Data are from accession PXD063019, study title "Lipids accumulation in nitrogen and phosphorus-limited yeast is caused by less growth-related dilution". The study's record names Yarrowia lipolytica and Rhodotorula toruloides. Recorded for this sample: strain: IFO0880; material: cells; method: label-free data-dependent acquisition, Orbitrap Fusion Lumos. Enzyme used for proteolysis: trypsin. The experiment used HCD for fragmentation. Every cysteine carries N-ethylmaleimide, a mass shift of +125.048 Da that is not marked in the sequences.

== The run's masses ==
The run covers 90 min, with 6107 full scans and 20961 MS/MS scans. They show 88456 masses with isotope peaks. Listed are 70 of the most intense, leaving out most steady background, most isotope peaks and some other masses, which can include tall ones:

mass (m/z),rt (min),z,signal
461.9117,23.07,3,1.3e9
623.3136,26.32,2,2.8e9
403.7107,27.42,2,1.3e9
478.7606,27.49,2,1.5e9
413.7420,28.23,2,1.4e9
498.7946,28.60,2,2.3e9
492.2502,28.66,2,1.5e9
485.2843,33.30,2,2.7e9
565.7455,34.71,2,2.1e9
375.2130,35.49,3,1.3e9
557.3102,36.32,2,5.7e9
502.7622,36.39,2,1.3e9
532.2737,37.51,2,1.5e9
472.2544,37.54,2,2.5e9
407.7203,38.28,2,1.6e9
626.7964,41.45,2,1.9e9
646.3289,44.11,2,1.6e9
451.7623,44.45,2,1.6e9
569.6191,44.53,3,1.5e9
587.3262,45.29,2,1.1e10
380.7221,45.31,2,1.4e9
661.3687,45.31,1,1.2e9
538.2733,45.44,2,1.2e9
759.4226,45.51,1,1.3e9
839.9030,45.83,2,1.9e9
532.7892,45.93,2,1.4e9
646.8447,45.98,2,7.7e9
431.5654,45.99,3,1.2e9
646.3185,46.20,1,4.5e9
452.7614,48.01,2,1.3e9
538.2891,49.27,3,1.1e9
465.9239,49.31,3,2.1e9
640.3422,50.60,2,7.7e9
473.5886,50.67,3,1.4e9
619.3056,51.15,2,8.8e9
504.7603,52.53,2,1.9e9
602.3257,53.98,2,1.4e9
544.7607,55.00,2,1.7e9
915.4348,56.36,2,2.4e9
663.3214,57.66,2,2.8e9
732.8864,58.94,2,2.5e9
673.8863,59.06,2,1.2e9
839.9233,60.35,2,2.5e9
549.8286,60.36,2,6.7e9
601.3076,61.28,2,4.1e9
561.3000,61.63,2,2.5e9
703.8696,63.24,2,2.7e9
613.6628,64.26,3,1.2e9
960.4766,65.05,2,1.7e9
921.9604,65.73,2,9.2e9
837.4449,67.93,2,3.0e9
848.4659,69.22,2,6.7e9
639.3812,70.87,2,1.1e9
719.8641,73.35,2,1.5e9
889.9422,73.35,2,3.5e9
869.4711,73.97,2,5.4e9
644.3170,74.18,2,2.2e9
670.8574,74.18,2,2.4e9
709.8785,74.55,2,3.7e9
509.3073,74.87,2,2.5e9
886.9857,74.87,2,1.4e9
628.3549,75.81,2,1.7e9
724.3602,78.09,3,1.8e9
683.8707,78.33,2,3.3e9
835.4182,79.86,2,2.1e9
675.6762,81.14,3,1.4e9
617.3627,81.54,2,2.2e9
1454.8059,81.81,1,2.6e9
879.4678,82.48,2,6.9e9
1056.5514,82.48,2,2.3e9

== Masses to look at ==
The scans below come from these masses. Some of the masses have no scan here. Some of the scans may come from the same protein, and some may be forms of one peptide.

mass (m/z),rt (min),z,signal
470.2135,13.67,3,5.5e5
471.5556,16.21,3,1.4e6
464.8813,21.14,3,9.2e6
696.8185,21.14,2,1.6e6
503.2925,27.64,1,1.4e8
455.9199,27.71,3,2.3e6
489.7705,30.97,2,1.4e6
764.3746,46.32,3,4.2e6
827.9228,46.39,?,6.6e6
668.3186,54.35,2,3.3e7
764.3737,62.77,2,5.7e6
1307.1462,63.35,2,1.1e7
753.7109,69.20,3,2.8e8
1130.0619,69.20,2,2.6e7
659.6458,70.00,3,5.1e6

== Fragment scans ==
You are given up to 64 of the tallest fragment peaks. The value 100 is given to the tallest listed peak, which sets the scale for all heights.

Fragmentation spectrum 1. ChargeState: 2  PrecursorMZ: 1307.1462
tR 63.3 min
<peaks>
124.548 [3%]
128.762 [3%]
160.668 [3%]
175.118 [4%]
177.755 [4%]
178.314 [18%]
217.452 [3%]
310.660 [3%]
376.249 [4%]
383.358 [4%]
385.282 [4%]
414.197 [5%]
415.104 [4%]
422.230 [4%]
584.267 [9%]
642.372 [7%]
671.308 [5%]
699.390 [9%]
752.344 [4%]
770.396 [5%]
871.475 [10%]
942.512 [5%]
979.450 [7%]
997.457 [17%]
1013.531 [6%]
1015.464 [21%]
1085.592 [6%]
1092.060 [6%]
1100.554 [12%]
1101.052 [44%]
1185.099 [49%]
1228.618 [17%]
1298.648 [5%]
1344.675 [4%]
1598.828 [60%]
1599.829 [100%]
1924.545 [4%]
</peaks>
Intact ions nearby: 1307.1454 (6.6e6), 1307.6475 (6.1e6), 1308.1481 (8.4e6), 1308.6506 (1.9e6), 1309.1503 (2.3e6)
Peptide: SASPAPSGSSSVPGTTSAAAATAGPAWLR
ID confidence: 0.90
Marked peaks:
y17+ iso1 1599.829
y17+ 1598.828
b12+ 1015.464
b12-H2O+ 997.457
y24++ 1100.554
y8+ 871.475
y6+ 699.390
y5+ 642.372
precursor-NH3++ 1298.648
b5+ 414.197
y9+ 942.512
y1+ 175.118

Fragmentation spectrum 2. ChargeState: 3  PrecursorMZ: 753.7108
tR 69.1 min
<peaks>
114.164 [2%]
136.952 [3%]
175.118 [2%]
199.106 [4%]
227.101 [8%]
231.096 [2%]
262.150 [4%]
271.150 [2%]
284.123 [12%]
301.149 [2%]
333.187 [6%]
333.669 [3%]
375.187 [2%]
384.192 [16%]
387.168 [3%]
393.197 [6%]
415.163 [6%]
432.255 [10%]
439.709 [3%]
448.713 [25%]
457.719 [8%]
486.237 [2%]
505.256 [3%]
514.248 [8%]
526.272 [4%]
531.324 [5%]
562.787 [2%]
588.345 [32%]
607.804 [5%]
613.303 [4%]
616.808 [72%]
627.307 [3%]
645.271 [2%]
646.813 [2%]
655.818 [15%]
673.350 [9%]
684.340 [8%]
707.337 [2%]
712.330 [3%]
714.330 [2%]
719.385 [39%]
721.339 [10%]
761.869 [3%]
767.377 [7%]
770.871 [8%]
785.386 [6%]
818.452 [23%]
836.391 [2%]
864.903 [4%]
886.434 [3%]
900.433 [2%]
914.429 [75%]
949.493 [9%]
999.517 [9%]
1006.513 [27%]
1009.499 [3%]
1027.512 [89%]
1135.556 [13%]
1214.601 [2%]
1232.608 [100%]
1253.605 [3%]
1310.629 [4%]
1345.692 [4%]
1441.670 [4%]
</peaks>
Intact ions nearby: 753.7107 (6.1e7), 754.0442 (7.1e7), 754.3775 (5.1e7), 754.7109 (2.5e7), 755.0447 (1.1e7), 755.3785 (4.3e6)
Peptide: RNPSASATELPEGMVMGVVASR
ID confidence: 0.99
Marked peaks:
y12+ 1232.608
b10+ 1027.512
b9+ 914.429
y12++ 616.808
y7+ 719.385
y6+ 588.345
y10+ 1006.513
b9-H2O++ 448.713
y8+ 818.452
b8-H2O++ 384.192
b13++ 655.818
y11+ 1135.556
PEG internal 284.123
y4+ 432.255
b14++ 721.339
y9+ 949.493
a10+ 999.517
y13++ 673.350
PE internal 227.101
b15++ 770.871
b7+ 684.340
b9++ 457.719
b8-H2O+ 767.377
PEGM internal 415.163
b8+ 785.386
y3+ 333.187
b8++ 393.197
y5+ 531.324
y12-H2O++ 607.804
y2+ 262.150
b13+ 1310.629
b14+ 1441.670
b5+ 526.272
b17++ 864.903
y13+ 1345.692
PE-CO internal 199.106
b6+ 613.303
b12++ 627.307
b10-H2O+ 1009.499
b10-H2O++ 505.256
b14-H2O++ 712.330
b12+ 1253.605
b15-H2O++ 761.869
b7-H2O++ 333.669
a9+ 886.434
b13-H2O++ 646.813
b16++ 836.391
y12-H2O+ 1214.601
y1+ 175.118
b2+ 271.150
PEGMVM internal 645.271
TE internal 231.096
b11++ 562.787

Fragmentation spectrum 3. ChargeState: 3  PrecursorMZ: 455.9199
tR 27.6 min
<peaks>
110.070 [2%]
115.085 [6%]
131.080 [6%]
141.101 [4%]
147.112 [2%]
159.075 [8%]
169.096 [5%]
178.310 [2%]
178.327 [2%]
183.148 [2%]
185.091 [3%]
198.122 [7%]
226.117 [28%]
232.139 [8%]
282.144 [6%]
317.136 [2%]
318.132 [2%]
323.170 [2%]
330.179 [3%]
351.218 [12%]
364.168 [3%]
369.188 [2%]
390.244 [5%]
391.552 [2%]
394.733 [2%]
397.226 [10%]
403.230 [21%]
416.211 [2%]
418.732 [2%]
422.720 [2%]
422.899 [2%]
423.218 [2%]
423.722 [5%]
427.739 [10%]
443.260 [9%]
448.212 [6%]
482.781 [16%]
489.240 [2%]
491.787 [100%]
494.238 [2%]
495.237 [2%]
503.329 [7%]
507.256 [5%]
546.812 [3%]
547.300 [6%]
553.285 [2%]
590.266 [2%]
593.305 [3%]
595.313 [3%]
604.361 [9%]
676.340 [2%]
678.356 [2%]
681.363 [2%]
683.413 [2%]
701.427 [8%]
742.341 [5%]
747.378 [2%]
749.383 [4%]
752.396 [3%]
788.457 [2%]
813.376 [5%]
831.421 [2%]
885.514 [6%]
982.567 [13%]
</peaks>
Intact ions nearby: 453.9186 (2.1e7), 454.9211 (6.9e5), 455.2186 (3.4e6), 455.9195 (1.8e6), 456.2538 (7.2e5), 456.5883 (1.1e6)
Peptide: ASPQPPSPTLSRK
ID confidence: 0.99
Marked peaks:
y9++ 491.787
PQ internal 226.117
y11+++ 403.230
y9-H2O++ 482.781
y9+ 982.567
y6++ 351.218
y8++ 443.260
y6+ 701.427
b2+ 159.075
y4+ 503.329
PQ-CO internal 198.122
y8+ 885.514
PPS internal 282.144
a2+ 131.080
y10-NH3++ 547.300
PQPPS internal 507.256
y3+ 390.244
y10-H2O++ 546.812
SP internal 185.091
y7+ 788.457
PQP internal 323.170
y7++ 394.733
y6-H2O+ 683.413
y1+ 147.112

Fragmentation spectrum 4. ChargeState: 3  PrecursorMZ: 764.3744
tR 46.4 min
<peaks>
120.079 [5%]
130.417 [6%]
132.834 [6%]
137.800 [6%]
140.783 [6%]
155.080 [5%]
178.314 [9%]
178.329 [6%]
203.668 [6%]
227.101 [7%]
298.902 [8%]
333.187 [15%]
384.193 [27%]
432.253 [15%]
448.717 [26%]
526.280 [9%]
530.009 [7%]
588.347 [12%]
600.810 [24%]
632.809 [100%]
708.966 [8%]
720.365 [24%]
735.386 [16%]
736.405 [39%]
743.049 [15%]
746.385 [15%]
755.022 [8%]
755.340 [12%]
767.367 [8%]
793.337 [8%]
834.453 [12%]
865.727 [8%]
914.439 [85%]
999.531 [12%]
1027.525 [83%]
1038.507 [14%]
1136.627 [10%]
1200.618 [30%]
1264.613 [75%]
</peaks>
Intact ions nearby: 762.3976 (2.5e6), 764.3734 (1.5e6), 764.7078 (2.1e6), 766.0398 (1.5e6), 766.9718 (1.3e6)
Relative to scan 2, the neutral mass is about 31.99 Da heavier. Shared peaks include that scan's b5+, b9+, b10+, y3+, y4+ and y6+. Shifted by that mass, divided by the ion's charge: that scan's y10+ to 1038.507, y12+ to 1264.613, y12++ to 632.809.
Peptide: RNPSASATELPEGM[Oxidation]VM[Oxidation]GVVASR
ID confidence: 0.90
Marked peaks:
y12++ 632.809
b9+ 914.439
b10+ 1027.525
y12+ 1264.613
y12-CH4SO+ 1200.618
b8-H2O++ 384.193
b9-H2O++ 448.717
y12-CH4SO++ 600.810
y7+ 735.386
y3+ 333.187
precursor-CH4SO+++ 743.049
y4+ 432.253
y10+ 1038.507
y8+ 834.453
y6+ 588.347
a10+ 999.531
b5+ 526.280

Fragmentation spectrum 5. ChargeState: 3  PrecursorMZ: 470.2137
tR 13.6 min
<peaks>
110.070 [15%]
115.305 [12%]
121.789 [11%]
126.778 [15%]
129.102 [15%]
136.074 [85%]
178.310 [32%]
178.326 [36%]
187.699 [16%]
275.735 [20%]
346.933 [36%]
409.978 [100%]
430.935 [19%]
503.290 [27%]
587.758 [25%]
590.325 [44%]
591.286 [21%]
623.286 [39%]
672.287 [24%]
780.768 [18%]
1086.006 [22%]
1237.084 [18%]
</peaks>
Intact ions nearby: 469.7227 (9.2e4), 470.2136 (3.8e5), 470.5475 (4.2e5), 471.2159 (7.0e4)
Peptide: YAGHENM[Oxidation]SSQIR
ID confidence: 0.90
Marked peaks:
Imm-Y 136.074
y5+ 590.325
y11++ 623.286
y4+ 503.290
y10++ 587.758
b6+ 672.287
y11-CH4SO++ 591.286
Imm-H 110.070

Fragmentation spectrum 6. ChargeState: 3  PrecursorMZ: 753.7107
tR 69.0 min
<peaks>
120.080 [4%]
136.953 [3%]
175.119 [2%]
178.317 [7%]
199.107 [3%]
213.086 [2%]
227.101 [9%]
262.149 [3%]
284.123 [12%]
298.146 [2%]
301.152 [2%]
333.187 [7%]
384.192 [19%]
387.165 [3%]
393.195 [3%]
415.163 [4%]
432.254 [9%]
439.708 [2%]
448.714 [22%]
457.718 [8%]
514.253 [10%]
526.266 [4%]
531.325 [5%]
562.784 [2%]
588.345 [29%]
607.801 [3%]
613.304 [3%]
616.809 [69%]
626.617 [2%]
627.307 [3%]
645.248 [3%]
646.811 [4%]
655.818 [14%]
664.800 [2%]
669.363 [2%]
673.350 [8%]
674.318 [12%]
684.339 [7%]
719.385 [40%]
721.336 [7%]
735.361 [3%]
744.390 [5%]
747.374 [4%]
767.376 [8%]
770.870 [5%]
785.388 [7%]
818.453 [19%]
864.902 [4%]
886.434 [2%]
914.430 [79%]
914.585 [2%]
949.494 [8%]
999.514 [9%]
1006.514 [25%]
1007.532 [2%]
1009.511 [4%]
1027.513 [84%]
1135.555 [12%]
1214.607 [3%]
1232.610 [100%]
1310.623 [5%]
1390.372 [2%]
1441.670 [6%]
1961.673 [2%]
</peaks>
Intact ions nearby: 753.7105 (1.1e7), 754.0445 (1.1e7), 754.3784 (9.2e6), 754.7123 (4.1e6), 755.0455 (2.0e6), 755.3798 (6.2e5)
The same precursor as scan 2 and at about the same time. Recurring here: that scan's y7+, y8+, y9+, y10+, y11+, y12+, y12++ and y13++.
Peptide: RNPSASATELPEGMVMGVVASR
ID confidence: 0.99
Marked peaks:
y12+ 1232.610
b10+ 1027.513
b9+ 914.430
y12++ 616.809
y7+ 719.385
y6+ 588.345
y10+ 1006.514
b9-H2O++ 448.714
y8+ 818.453
b8-H2O++ 384.192
b13++ 655.818
PEG internal 284.123
y11+ 1135.555
PE internal 227.101
y4+ 432.254
a10+ 999.514
y9+ 949.494
b8-H2O+ 767.376
b9++ 457.718
y13++ 673.350
b8+ 785.388
b14++ 721.336
b7+ 684.339
y3+ 333.187
b14+ 1441.670
b15++ 770.870
b13+ 1310.623
y5+ 531.325
b5+ 526.266
PEGM internal 415.163
b13-H2O++ 646.811
b10-H2O+ 1009.511
b17++ 864.902
b6+ 613.304
y12-H2O++ 607.801
y2+ 262.149
PE-CO internal 199.107
y12-H2O+ 1214.607
b12++ 627.307
b8++ 393.195
a9+ 886.434
b11++ 562.784
b6-H2O++ 298.146
y1+ 175.119

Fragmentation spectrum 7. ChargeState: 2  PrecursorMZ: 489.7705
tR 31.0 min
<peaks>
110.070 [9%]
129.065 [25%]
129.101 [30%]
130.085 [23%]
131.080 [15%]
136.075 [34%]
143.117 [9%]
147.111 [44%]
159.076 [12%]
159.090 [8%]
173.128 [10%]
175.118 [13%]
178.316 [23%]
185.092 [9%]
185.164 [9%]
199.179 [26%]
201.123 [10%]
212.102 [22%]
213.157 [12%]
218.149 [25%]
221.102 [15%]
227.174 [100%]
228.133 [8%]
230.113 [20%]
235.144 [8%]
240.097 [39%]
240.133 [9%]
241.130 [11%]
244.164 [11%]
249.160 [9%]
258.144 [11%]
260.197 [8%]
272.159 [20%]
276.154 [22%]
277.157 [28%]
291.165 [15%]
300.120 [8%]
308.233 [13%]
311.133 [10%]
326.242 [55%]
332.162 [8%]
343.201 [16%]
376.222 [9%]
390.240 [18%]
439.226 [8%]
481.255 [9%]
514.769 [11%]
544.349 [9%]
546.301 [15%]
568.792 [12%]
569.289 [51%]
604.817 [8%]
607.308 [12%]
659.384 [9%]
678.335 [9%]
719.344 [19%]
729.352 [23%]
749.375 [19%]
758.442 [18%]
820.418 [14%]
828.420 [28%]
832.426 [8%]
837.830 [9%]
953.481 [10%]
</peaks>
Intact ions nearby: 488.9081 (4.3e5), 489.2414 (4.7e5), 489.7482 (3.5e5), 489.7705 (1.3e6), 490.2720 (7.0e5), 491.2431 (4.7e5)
Peptide: unknown

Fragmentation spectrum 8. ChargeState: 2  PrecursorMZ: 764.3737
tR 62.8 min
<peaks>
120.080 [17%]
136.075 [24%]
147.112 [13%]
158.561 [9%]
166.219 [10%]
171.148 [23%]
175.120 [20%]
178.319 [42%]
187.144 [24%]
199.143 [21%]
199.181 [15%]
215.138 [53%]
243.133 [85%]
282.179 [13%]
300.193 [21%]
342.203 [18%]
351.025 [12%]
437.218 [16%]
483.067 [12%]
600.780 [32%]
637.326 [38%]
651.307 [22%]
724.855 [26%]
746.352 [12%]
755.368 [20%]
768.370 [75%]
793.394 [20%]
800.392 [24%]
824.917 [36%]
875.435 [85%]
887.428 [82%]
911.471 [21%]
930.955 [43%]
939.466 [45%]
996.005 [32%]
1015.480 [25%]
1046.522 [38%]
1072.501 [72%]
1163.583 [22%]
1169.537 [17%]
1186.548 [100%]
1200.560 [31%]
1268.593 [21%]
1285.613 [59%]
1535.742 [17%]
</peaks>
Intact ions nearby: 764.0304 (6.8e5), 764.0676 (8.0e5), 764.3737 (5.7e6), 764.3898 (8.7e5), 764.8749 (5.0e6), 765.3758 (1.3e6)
Peptide: IEVNGQSYSLFDR
ID confidence: 0.99
Marked peaks:
y10+ 1186.548
b2+ 243.133
y7+ 887.428
y9+ 1072.501
y11+ 1285.613
a2+ 215.138
y5+ 637.326
y8+ 1015.480
Imm-Y 136.075
y6+ 800.392
y11-NH3+ 1268.593
precursor-H2O++ 755.368
y1+ 175.120
b3+ 342.203
Imm-F 120.080
y10-NH3+ 1169.537
y3+ 437.218

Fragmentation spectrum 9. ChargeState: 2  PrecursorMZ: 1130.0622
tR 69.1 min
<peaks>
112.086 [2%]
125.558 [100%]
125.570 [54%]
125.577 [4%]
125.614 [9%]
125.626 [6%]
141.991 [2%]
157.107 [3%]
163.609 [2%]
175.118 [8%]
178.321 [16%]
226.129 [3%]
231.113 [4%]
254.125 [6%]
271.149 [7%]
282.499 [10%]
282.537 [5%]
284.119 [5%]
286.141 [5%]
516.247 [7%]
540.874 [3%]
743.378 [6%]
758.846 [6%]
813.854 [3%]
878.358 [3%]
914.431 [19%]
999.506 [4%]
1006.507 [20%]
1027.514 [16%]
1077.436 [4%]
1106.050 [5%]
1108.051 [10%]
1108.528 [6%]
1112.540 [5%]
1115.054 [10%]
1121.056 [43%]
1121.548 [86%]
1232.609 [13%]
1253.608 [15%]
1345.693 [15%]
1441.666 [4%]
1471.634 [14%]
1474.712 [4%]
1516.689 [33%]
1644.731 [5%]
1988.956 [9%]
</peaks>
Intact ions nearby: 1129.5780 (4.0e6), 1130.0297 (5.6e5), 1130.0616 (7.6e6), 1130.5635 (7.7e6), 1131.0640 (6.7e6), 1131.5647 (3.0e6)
Same neutral mass as scan 6, in a different charge state and at about the same time. The peaks in common include that scan's b9+, b10+, b14+, y1+, y10+ and y12+.
Peptide: RNPSASATELPEGMVMGVVASR
ID confidence: 0.90
Marked peaks:
precursor-NH3++ 1121.548
precursor-H2O++ 1121.056
y10+ 1006.507
b9+ 914.431
b10+ 1027.514
y13+ 1345.693
b12+ 1253.608
y12+ 1232.609
y20+ 1988.956
y1+ 175.118
b2+ 271.149
b2-NH3+ 254.125
y14+ 1474.712
b14+ 1441.666
MV internal 231.113
y1-H2O+ 157.107
Imm-R-NH3 112.086

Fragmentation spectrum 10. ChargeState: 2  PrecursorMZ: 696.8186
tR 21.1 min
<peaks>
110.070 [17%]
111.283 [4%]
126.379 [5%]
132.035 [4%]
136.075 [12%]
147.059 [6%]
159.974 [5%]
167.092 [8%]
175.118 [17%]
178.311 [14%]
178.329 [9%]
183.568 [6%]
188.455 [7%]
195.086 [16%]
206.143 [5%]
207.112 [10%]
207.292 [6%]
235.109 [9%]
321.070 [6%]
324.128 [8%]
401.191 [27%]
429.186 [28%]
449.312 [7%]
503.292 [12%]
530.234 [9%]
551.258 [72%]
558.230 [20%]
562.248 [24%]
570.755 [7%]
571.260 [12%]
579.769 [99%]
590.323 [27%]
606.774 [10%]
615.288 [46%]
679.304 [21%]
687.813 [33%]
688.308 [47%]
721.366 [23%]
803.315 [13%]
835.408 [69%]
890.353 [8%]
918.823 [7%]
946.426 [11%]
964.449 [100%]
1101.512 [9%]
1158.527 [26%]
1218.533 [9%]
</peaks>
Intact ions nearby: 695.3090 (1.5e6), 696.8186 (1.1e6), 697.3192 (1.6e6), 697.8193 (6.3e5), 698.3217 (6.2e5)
Against scan 5, the neutral mass is about 16.00 Da lighter. Shared peaks include that scan's y4+ and y5+. Moved by the same mass, divided by the ion's charge: that scan's y10++ to 579.769, y11++ to 615.288.
Peptide: YAGHENMSSQIR
ID confidence: 0.99
Marked peaks:
y8+ 964.449
y10++ 579.769
y9++ 551.258
y7+ 835.408
precursor-NH3++ 688.308
y11++ 615.288
precursor-H2O++ 687.813
b4+ 429.186
a4+ 401.191
y5+ 590.323
y10+ 1158.527
y6+ 721.366
b5+ 558.230
y1+ 175.118
Imm-H 110.070
GH internal 195.086
b7+ 803.315
y4+ 503.292
y10-NH3++ 571.260
Imm-Y 136.075
y8-H2O+ 946.426
y11-NH3++ 606.774
a2+ 207.112
y9+ 1101.512
a5+ 530.234
b2+ 235.109
b11+ 1218.533
GHE internal 324.128
GH-CO internal 167.092
b8+ 890.353
y10-H2O++ 570.755

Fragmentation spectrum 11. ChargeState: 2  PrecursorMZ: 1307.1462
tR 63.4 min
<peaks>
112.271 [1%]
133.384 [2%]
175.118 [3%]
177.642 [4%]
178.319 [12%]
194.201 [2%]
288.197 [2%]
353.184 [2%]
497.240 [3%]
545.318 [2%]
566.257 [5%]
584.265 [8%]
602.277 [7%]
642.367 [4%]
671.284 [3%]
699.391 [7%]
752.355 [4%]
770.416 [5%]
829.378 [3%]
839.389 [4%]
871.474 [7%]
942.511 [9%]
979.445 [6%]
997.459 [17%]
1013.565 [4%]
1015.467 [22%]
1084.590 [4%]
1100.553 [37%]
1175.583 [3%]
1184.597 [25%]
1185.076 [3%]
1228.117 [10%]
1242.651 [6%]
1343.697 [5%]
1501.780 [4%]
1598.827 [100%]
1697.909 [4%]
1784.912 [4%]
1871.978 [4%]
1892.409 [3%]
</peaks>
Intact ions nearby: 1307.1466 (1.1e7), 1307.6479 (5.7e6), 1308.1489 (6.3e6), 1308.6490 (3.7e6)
The same precursor as scan 1 and at about the same time. Recurring here: that scan's b12+, y1+, y5+, y6+, y8+, y9+, y17+ and y24++.
Peptide: SASPAPSGSSSVPGTTSAAAATAGPAWLR
ID confidence: 0.99
Marked peaks:
y17+ 1598.827
y24++ 1100.553
y26++ 1184.597
b12+ 1015.467
b12-H2O+ 997.459
y27++ 1228.117
y9+ 942.511
y8+ 871.474
y6+ 699.391
y13+ 1242.651
y14+ 1343.697
y7+ 770.416
y10+ 1013.565
y11+ 1084.590
y18+ 1697.909
y16+ 1501.780
y19+ 1784.912
y5+ 642.367
y20+ 1871.978
y26-H2O++ 1175.583
b10+ 829.378
y1+ 175.118
y2+ 288.197
SPAP internal 353.184
y4+ 545.318

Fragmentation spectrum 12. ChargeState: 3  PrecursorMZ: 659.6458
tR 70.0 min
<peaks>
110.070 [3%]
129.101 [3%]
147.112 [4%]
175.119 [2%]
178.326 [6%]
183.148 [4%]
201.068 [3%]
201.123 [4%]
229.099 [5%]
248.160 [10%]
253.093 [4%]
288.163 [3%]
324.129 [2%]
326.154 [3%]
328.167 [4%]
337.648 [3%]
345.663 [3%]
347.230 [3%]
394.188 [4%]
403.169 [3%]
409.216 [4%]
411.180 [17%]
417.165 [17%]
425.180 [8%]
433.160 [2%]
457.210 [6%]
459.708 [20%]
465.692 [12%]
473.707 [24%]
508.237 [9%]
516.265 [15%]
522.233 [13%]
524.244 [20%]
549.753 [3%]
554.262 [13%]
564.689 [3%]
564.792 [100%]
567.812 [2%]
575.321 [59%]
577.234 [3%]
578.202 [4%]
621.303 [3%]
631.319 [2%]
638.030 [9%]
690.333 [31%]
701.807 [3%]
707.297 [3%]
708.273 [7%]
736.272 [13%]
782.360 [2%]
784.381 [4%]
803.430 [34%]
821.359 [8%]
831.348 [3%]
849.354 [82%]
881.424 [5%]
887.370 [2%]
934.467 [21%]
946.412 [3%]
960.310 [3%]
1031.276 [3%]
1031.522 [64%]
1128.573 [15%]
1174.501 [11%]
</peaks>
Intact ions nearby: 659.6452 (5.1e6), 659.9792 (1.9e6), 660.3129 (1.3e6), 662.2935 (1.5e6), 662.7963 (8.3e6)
Peptide: ISAHDPCPPMLDPMVTK
ID confidence: 0.99
Marked peaks:
y10++ 564.792
b7+ 849.354
y9+ 1031.522
y5+ 575.321
y7+ 803.430
b8++ 473.707
y8+ 934.467
b5+ 524.244
y9++ 516.265
y10+ 1128.573
PPMLD internal 554.262
b9++ 522.233
b10+ 1174.501
y2+ 248.160
b7++ 425.180
a7+ 821.359
PMLD internal 457.210
PM internal 229.099
b2+ 201.123
HDPC internal 578.202
b4+ 409.216
PMV internal 328.167
y1+ 147.112
HD internal 253.093
b6+ 621.303
b8+ 946.412
Imm-H 110.070
y5++ 288.163
y3+ 347.230
b12++ 701.807
PPM internal 326.154
b7-H2O+ 831.348
y1-H2O+ 129.101
AHD internal 324.129

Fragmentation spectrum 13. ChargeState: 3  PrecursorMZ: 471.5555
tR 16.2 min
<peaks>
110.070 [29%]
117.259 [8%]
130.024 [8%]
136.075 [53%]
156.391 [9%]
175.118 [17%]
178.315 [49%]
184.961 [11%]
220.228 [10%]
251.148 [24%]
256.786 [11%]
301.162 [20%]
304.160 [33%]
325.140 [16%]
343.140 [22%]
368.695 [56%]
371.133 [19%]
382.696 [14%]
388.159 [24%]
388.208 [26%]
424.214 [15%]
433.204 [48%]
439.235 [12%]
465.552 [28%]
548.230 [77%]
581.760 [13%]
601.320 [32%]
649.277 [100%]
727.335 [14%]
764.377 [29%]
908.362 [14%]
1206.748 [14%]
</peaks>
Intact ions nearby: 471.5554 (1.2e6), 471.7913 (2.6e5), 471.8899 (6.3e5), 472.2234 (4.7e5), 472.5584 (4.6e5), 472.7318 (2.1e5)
Peptide: LHHVGGYTDEER
ID confidence: 0.99
Marked peaks:
y5+ 649.277
y4+ 548.230
Imm-Y 136.075
y3+ 433.204
y2+ 304.160
b6+ 601.320
b7+ 764.377
Imm-H 110.070
precursor-H2O+++ 465.552
b3+ 388.208
b2+ 251.148
b6++ 301.162
y1+ 175.118
y5++ 325.140
b8-H2O++ 424.214
y8-H2O+ 908.362
b7++ 382.696
y10++ 581.760

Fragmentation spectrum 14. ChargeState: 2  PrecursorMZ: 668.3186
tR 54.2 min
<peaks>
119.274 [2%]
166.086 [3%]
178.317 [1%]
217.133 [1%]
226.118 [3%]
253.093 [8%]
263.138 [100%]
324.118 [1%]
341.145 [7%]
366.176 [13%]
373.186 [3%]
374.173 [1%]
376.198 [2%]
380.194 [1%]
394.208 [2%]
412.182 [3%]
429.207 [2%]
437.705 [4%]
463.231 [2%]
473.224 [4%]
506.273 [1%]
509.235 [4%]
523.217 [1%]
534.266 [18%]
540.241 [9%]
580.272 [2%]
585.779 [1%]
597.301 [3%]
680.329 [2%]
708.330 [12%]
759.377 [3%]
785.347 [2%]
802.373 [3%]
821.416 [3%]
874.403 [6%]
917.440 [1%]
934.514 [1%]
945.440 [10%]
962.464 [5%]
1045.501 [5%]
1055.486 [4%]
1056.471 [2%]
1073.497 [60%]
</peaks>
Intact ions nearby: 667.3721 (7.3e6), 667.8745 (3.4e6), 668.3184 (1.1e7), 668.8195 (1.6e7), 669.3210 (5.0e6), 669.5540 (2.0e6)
Peptide: DHLPAPQDAQPF
ID confidence: 0.99
Marked peaks:
y2+ 263.138
b10+ 1073.497
b5+ 534.266
b3+ 366.176
b9+ 945.440
PQDAQ internal 540.241
b2+ 253.093
PQD internal 341.145
b8+ 874.403
a10+ 1045.501
b8++ 437.705
b9++ 473.224
PAPQD internal 509.235
b10-H2O+ 1055.486
y1+ 166.086
PQ internal 226.118
b7+ 759.377
APQD internal 412.182
y7+ 802.373
y3-H2O+ 373.186
PAPQDA internal 580.272
b10-NH3+ 1056.471
PAPQ internal 394.208
b4+ 463.231
y7-NH3+ 785.347
a5+ 506.273
y3-NH3+ 374.173
a9+ 917.440
b7++ 380.194
b11++ 585.779

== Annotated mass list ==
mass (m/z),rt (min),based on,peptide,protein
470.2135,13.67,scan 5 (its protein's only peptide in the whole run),YAGHENM[Oxidation]SSQIR,BY PROTMAP: gi|472581845|gb|EMS19560.1| WD repeat protein 44 [Rhodosporidium toruloides NP11] gi|647402584|emb|CDR48817.1| RHTO0S20e02036g1_1 [Rhodosporidium toruloides] (A0A0K3CMQ7) (rests on one peptide)
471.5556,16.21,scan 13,LHHVGGYTDEER,G-protein alpha subunit-domain containing protein (A0A2T0A616)
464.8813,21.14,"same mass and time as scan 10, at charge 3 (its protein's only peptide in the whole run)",YAGHENMSSQIR,BY PROTMAP: gi|472581845|gb|EMS19560.1| WD repeat protein 44 [Rhodosporidium toruloides NP11] gi|647402584|emb|CDR48817.1| RHTO0S20e02036g1_1 [Rhodosporidium toruloides] (A0A0K3CMQ7) (rests on one peptide)
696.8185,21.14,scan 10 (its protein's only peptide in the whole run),YAGHENMSSQIR,BY PROTMAP: gi|472581845|gb|EMS19560.1| WD repeat protein 44 [Rhodosporidium toruloides NP11] gi|647402584|emb|CDR48817.1| RHTO0S20e02036g1_1 [Rhodosporidium toruloides] (A0A0K3CMQ7) (rests on one peptide)
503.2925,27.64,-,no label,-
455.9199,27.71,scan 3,ASPQPPSPTLSRK,BY PROTMAP: gi|472586208|gb|EMS23736.1| translation Initiation factor eIF-4e [Rhodosporidium toruloides NP11] gi|647397706|emb|CDR40942.1| RHTO0S05e09362g1_1 [Rhodosporidium toruloides] (A0A0K3CSQ7)
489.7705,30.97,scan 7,no label,-
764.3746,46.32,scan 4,RNPSASATELPEGM[Oxidation]VM[Oxidation]GVVASR,BY PROTMAP: gi|472586208|gb|EMS23736.1| translation Initiation factor eIF-4e [Rhodosporidium toruloides NP11] gi|647397706|emb|CDR40942.1| RHTO0S05e09362g1_1 [Rhodosporidium toruloides] (A0A0K3CSQ7)
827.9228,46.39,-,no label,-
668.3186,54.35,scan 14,DHLPAPQDAQPF,Ubiquitin carboxyl-terminal hydrolase (A0A0K3CD58)
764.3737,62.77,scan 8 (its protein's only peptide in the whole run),IEVNGQSYSLFDR,Fungal specific transcription factor (A0A511KQ21) (rests on one peptide)
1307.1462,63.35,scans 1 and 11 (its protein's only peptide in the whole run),SASPAPSGSSSVPGTTSAAAATAGPAWLR,Uncharacterized protein (A0A0K3CLZ3) (rests on one peptide)
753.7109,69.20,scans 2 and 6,RNPSASATELPEGMVMGVVASR,BY PROTMAP: gi|472586208|gb|EMS23736.1| translation Initiation factor eIF-4e [Rhodosporidium toruloides NP11] gi|647397706|emb|CDR40942.1| RHTO0S05e09362g1_1 [Rhodosporidium toruloides] (A0A0K3CSQ7)
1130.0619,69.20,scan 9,RNPSASATELPEGMVMGVVASR,BY PROTMAP: gi|472586208|gb|EMS23736.1| translation Initiation factor eIF-4e [Rhodosporidium toruloides NP11] gi|647397706|emb|CDR40942.1| RHTO0S05e09362g1_1 [Rhodosporidium toruloides] (A0A0K3CSQ7)
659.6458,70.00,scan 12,ISAHDPCPPMLDPMVTK,G-protein alpha subunit-domain containing protein (A0A2T0A616)

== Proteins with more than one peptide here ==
- Scans 2, 3, 4, 6 and 9: 2 peptides of BY PROTMAP: gi|472586208|gb|EMS23736.1| translation Initiation factor eIF-4e [Rhodosporidium toruloides NP11] gi|647397706|emb|CDR40942.1| RHTO0S05e09362g1_1 [Rhodosporidium toruloides] (FGENESH: predicted gene_12.247, A0A0K3CSQ7). These scans cover residues 18-30 and 326-347 of its 398 residues.
- Scans 12 and 13: 2 peptides of G-protein alpha subunit-domain containing protein (AAT19DRAFT_16215, A0A2T0A616). These scans cover residues 152-163 and 208-224 of its 453 residues.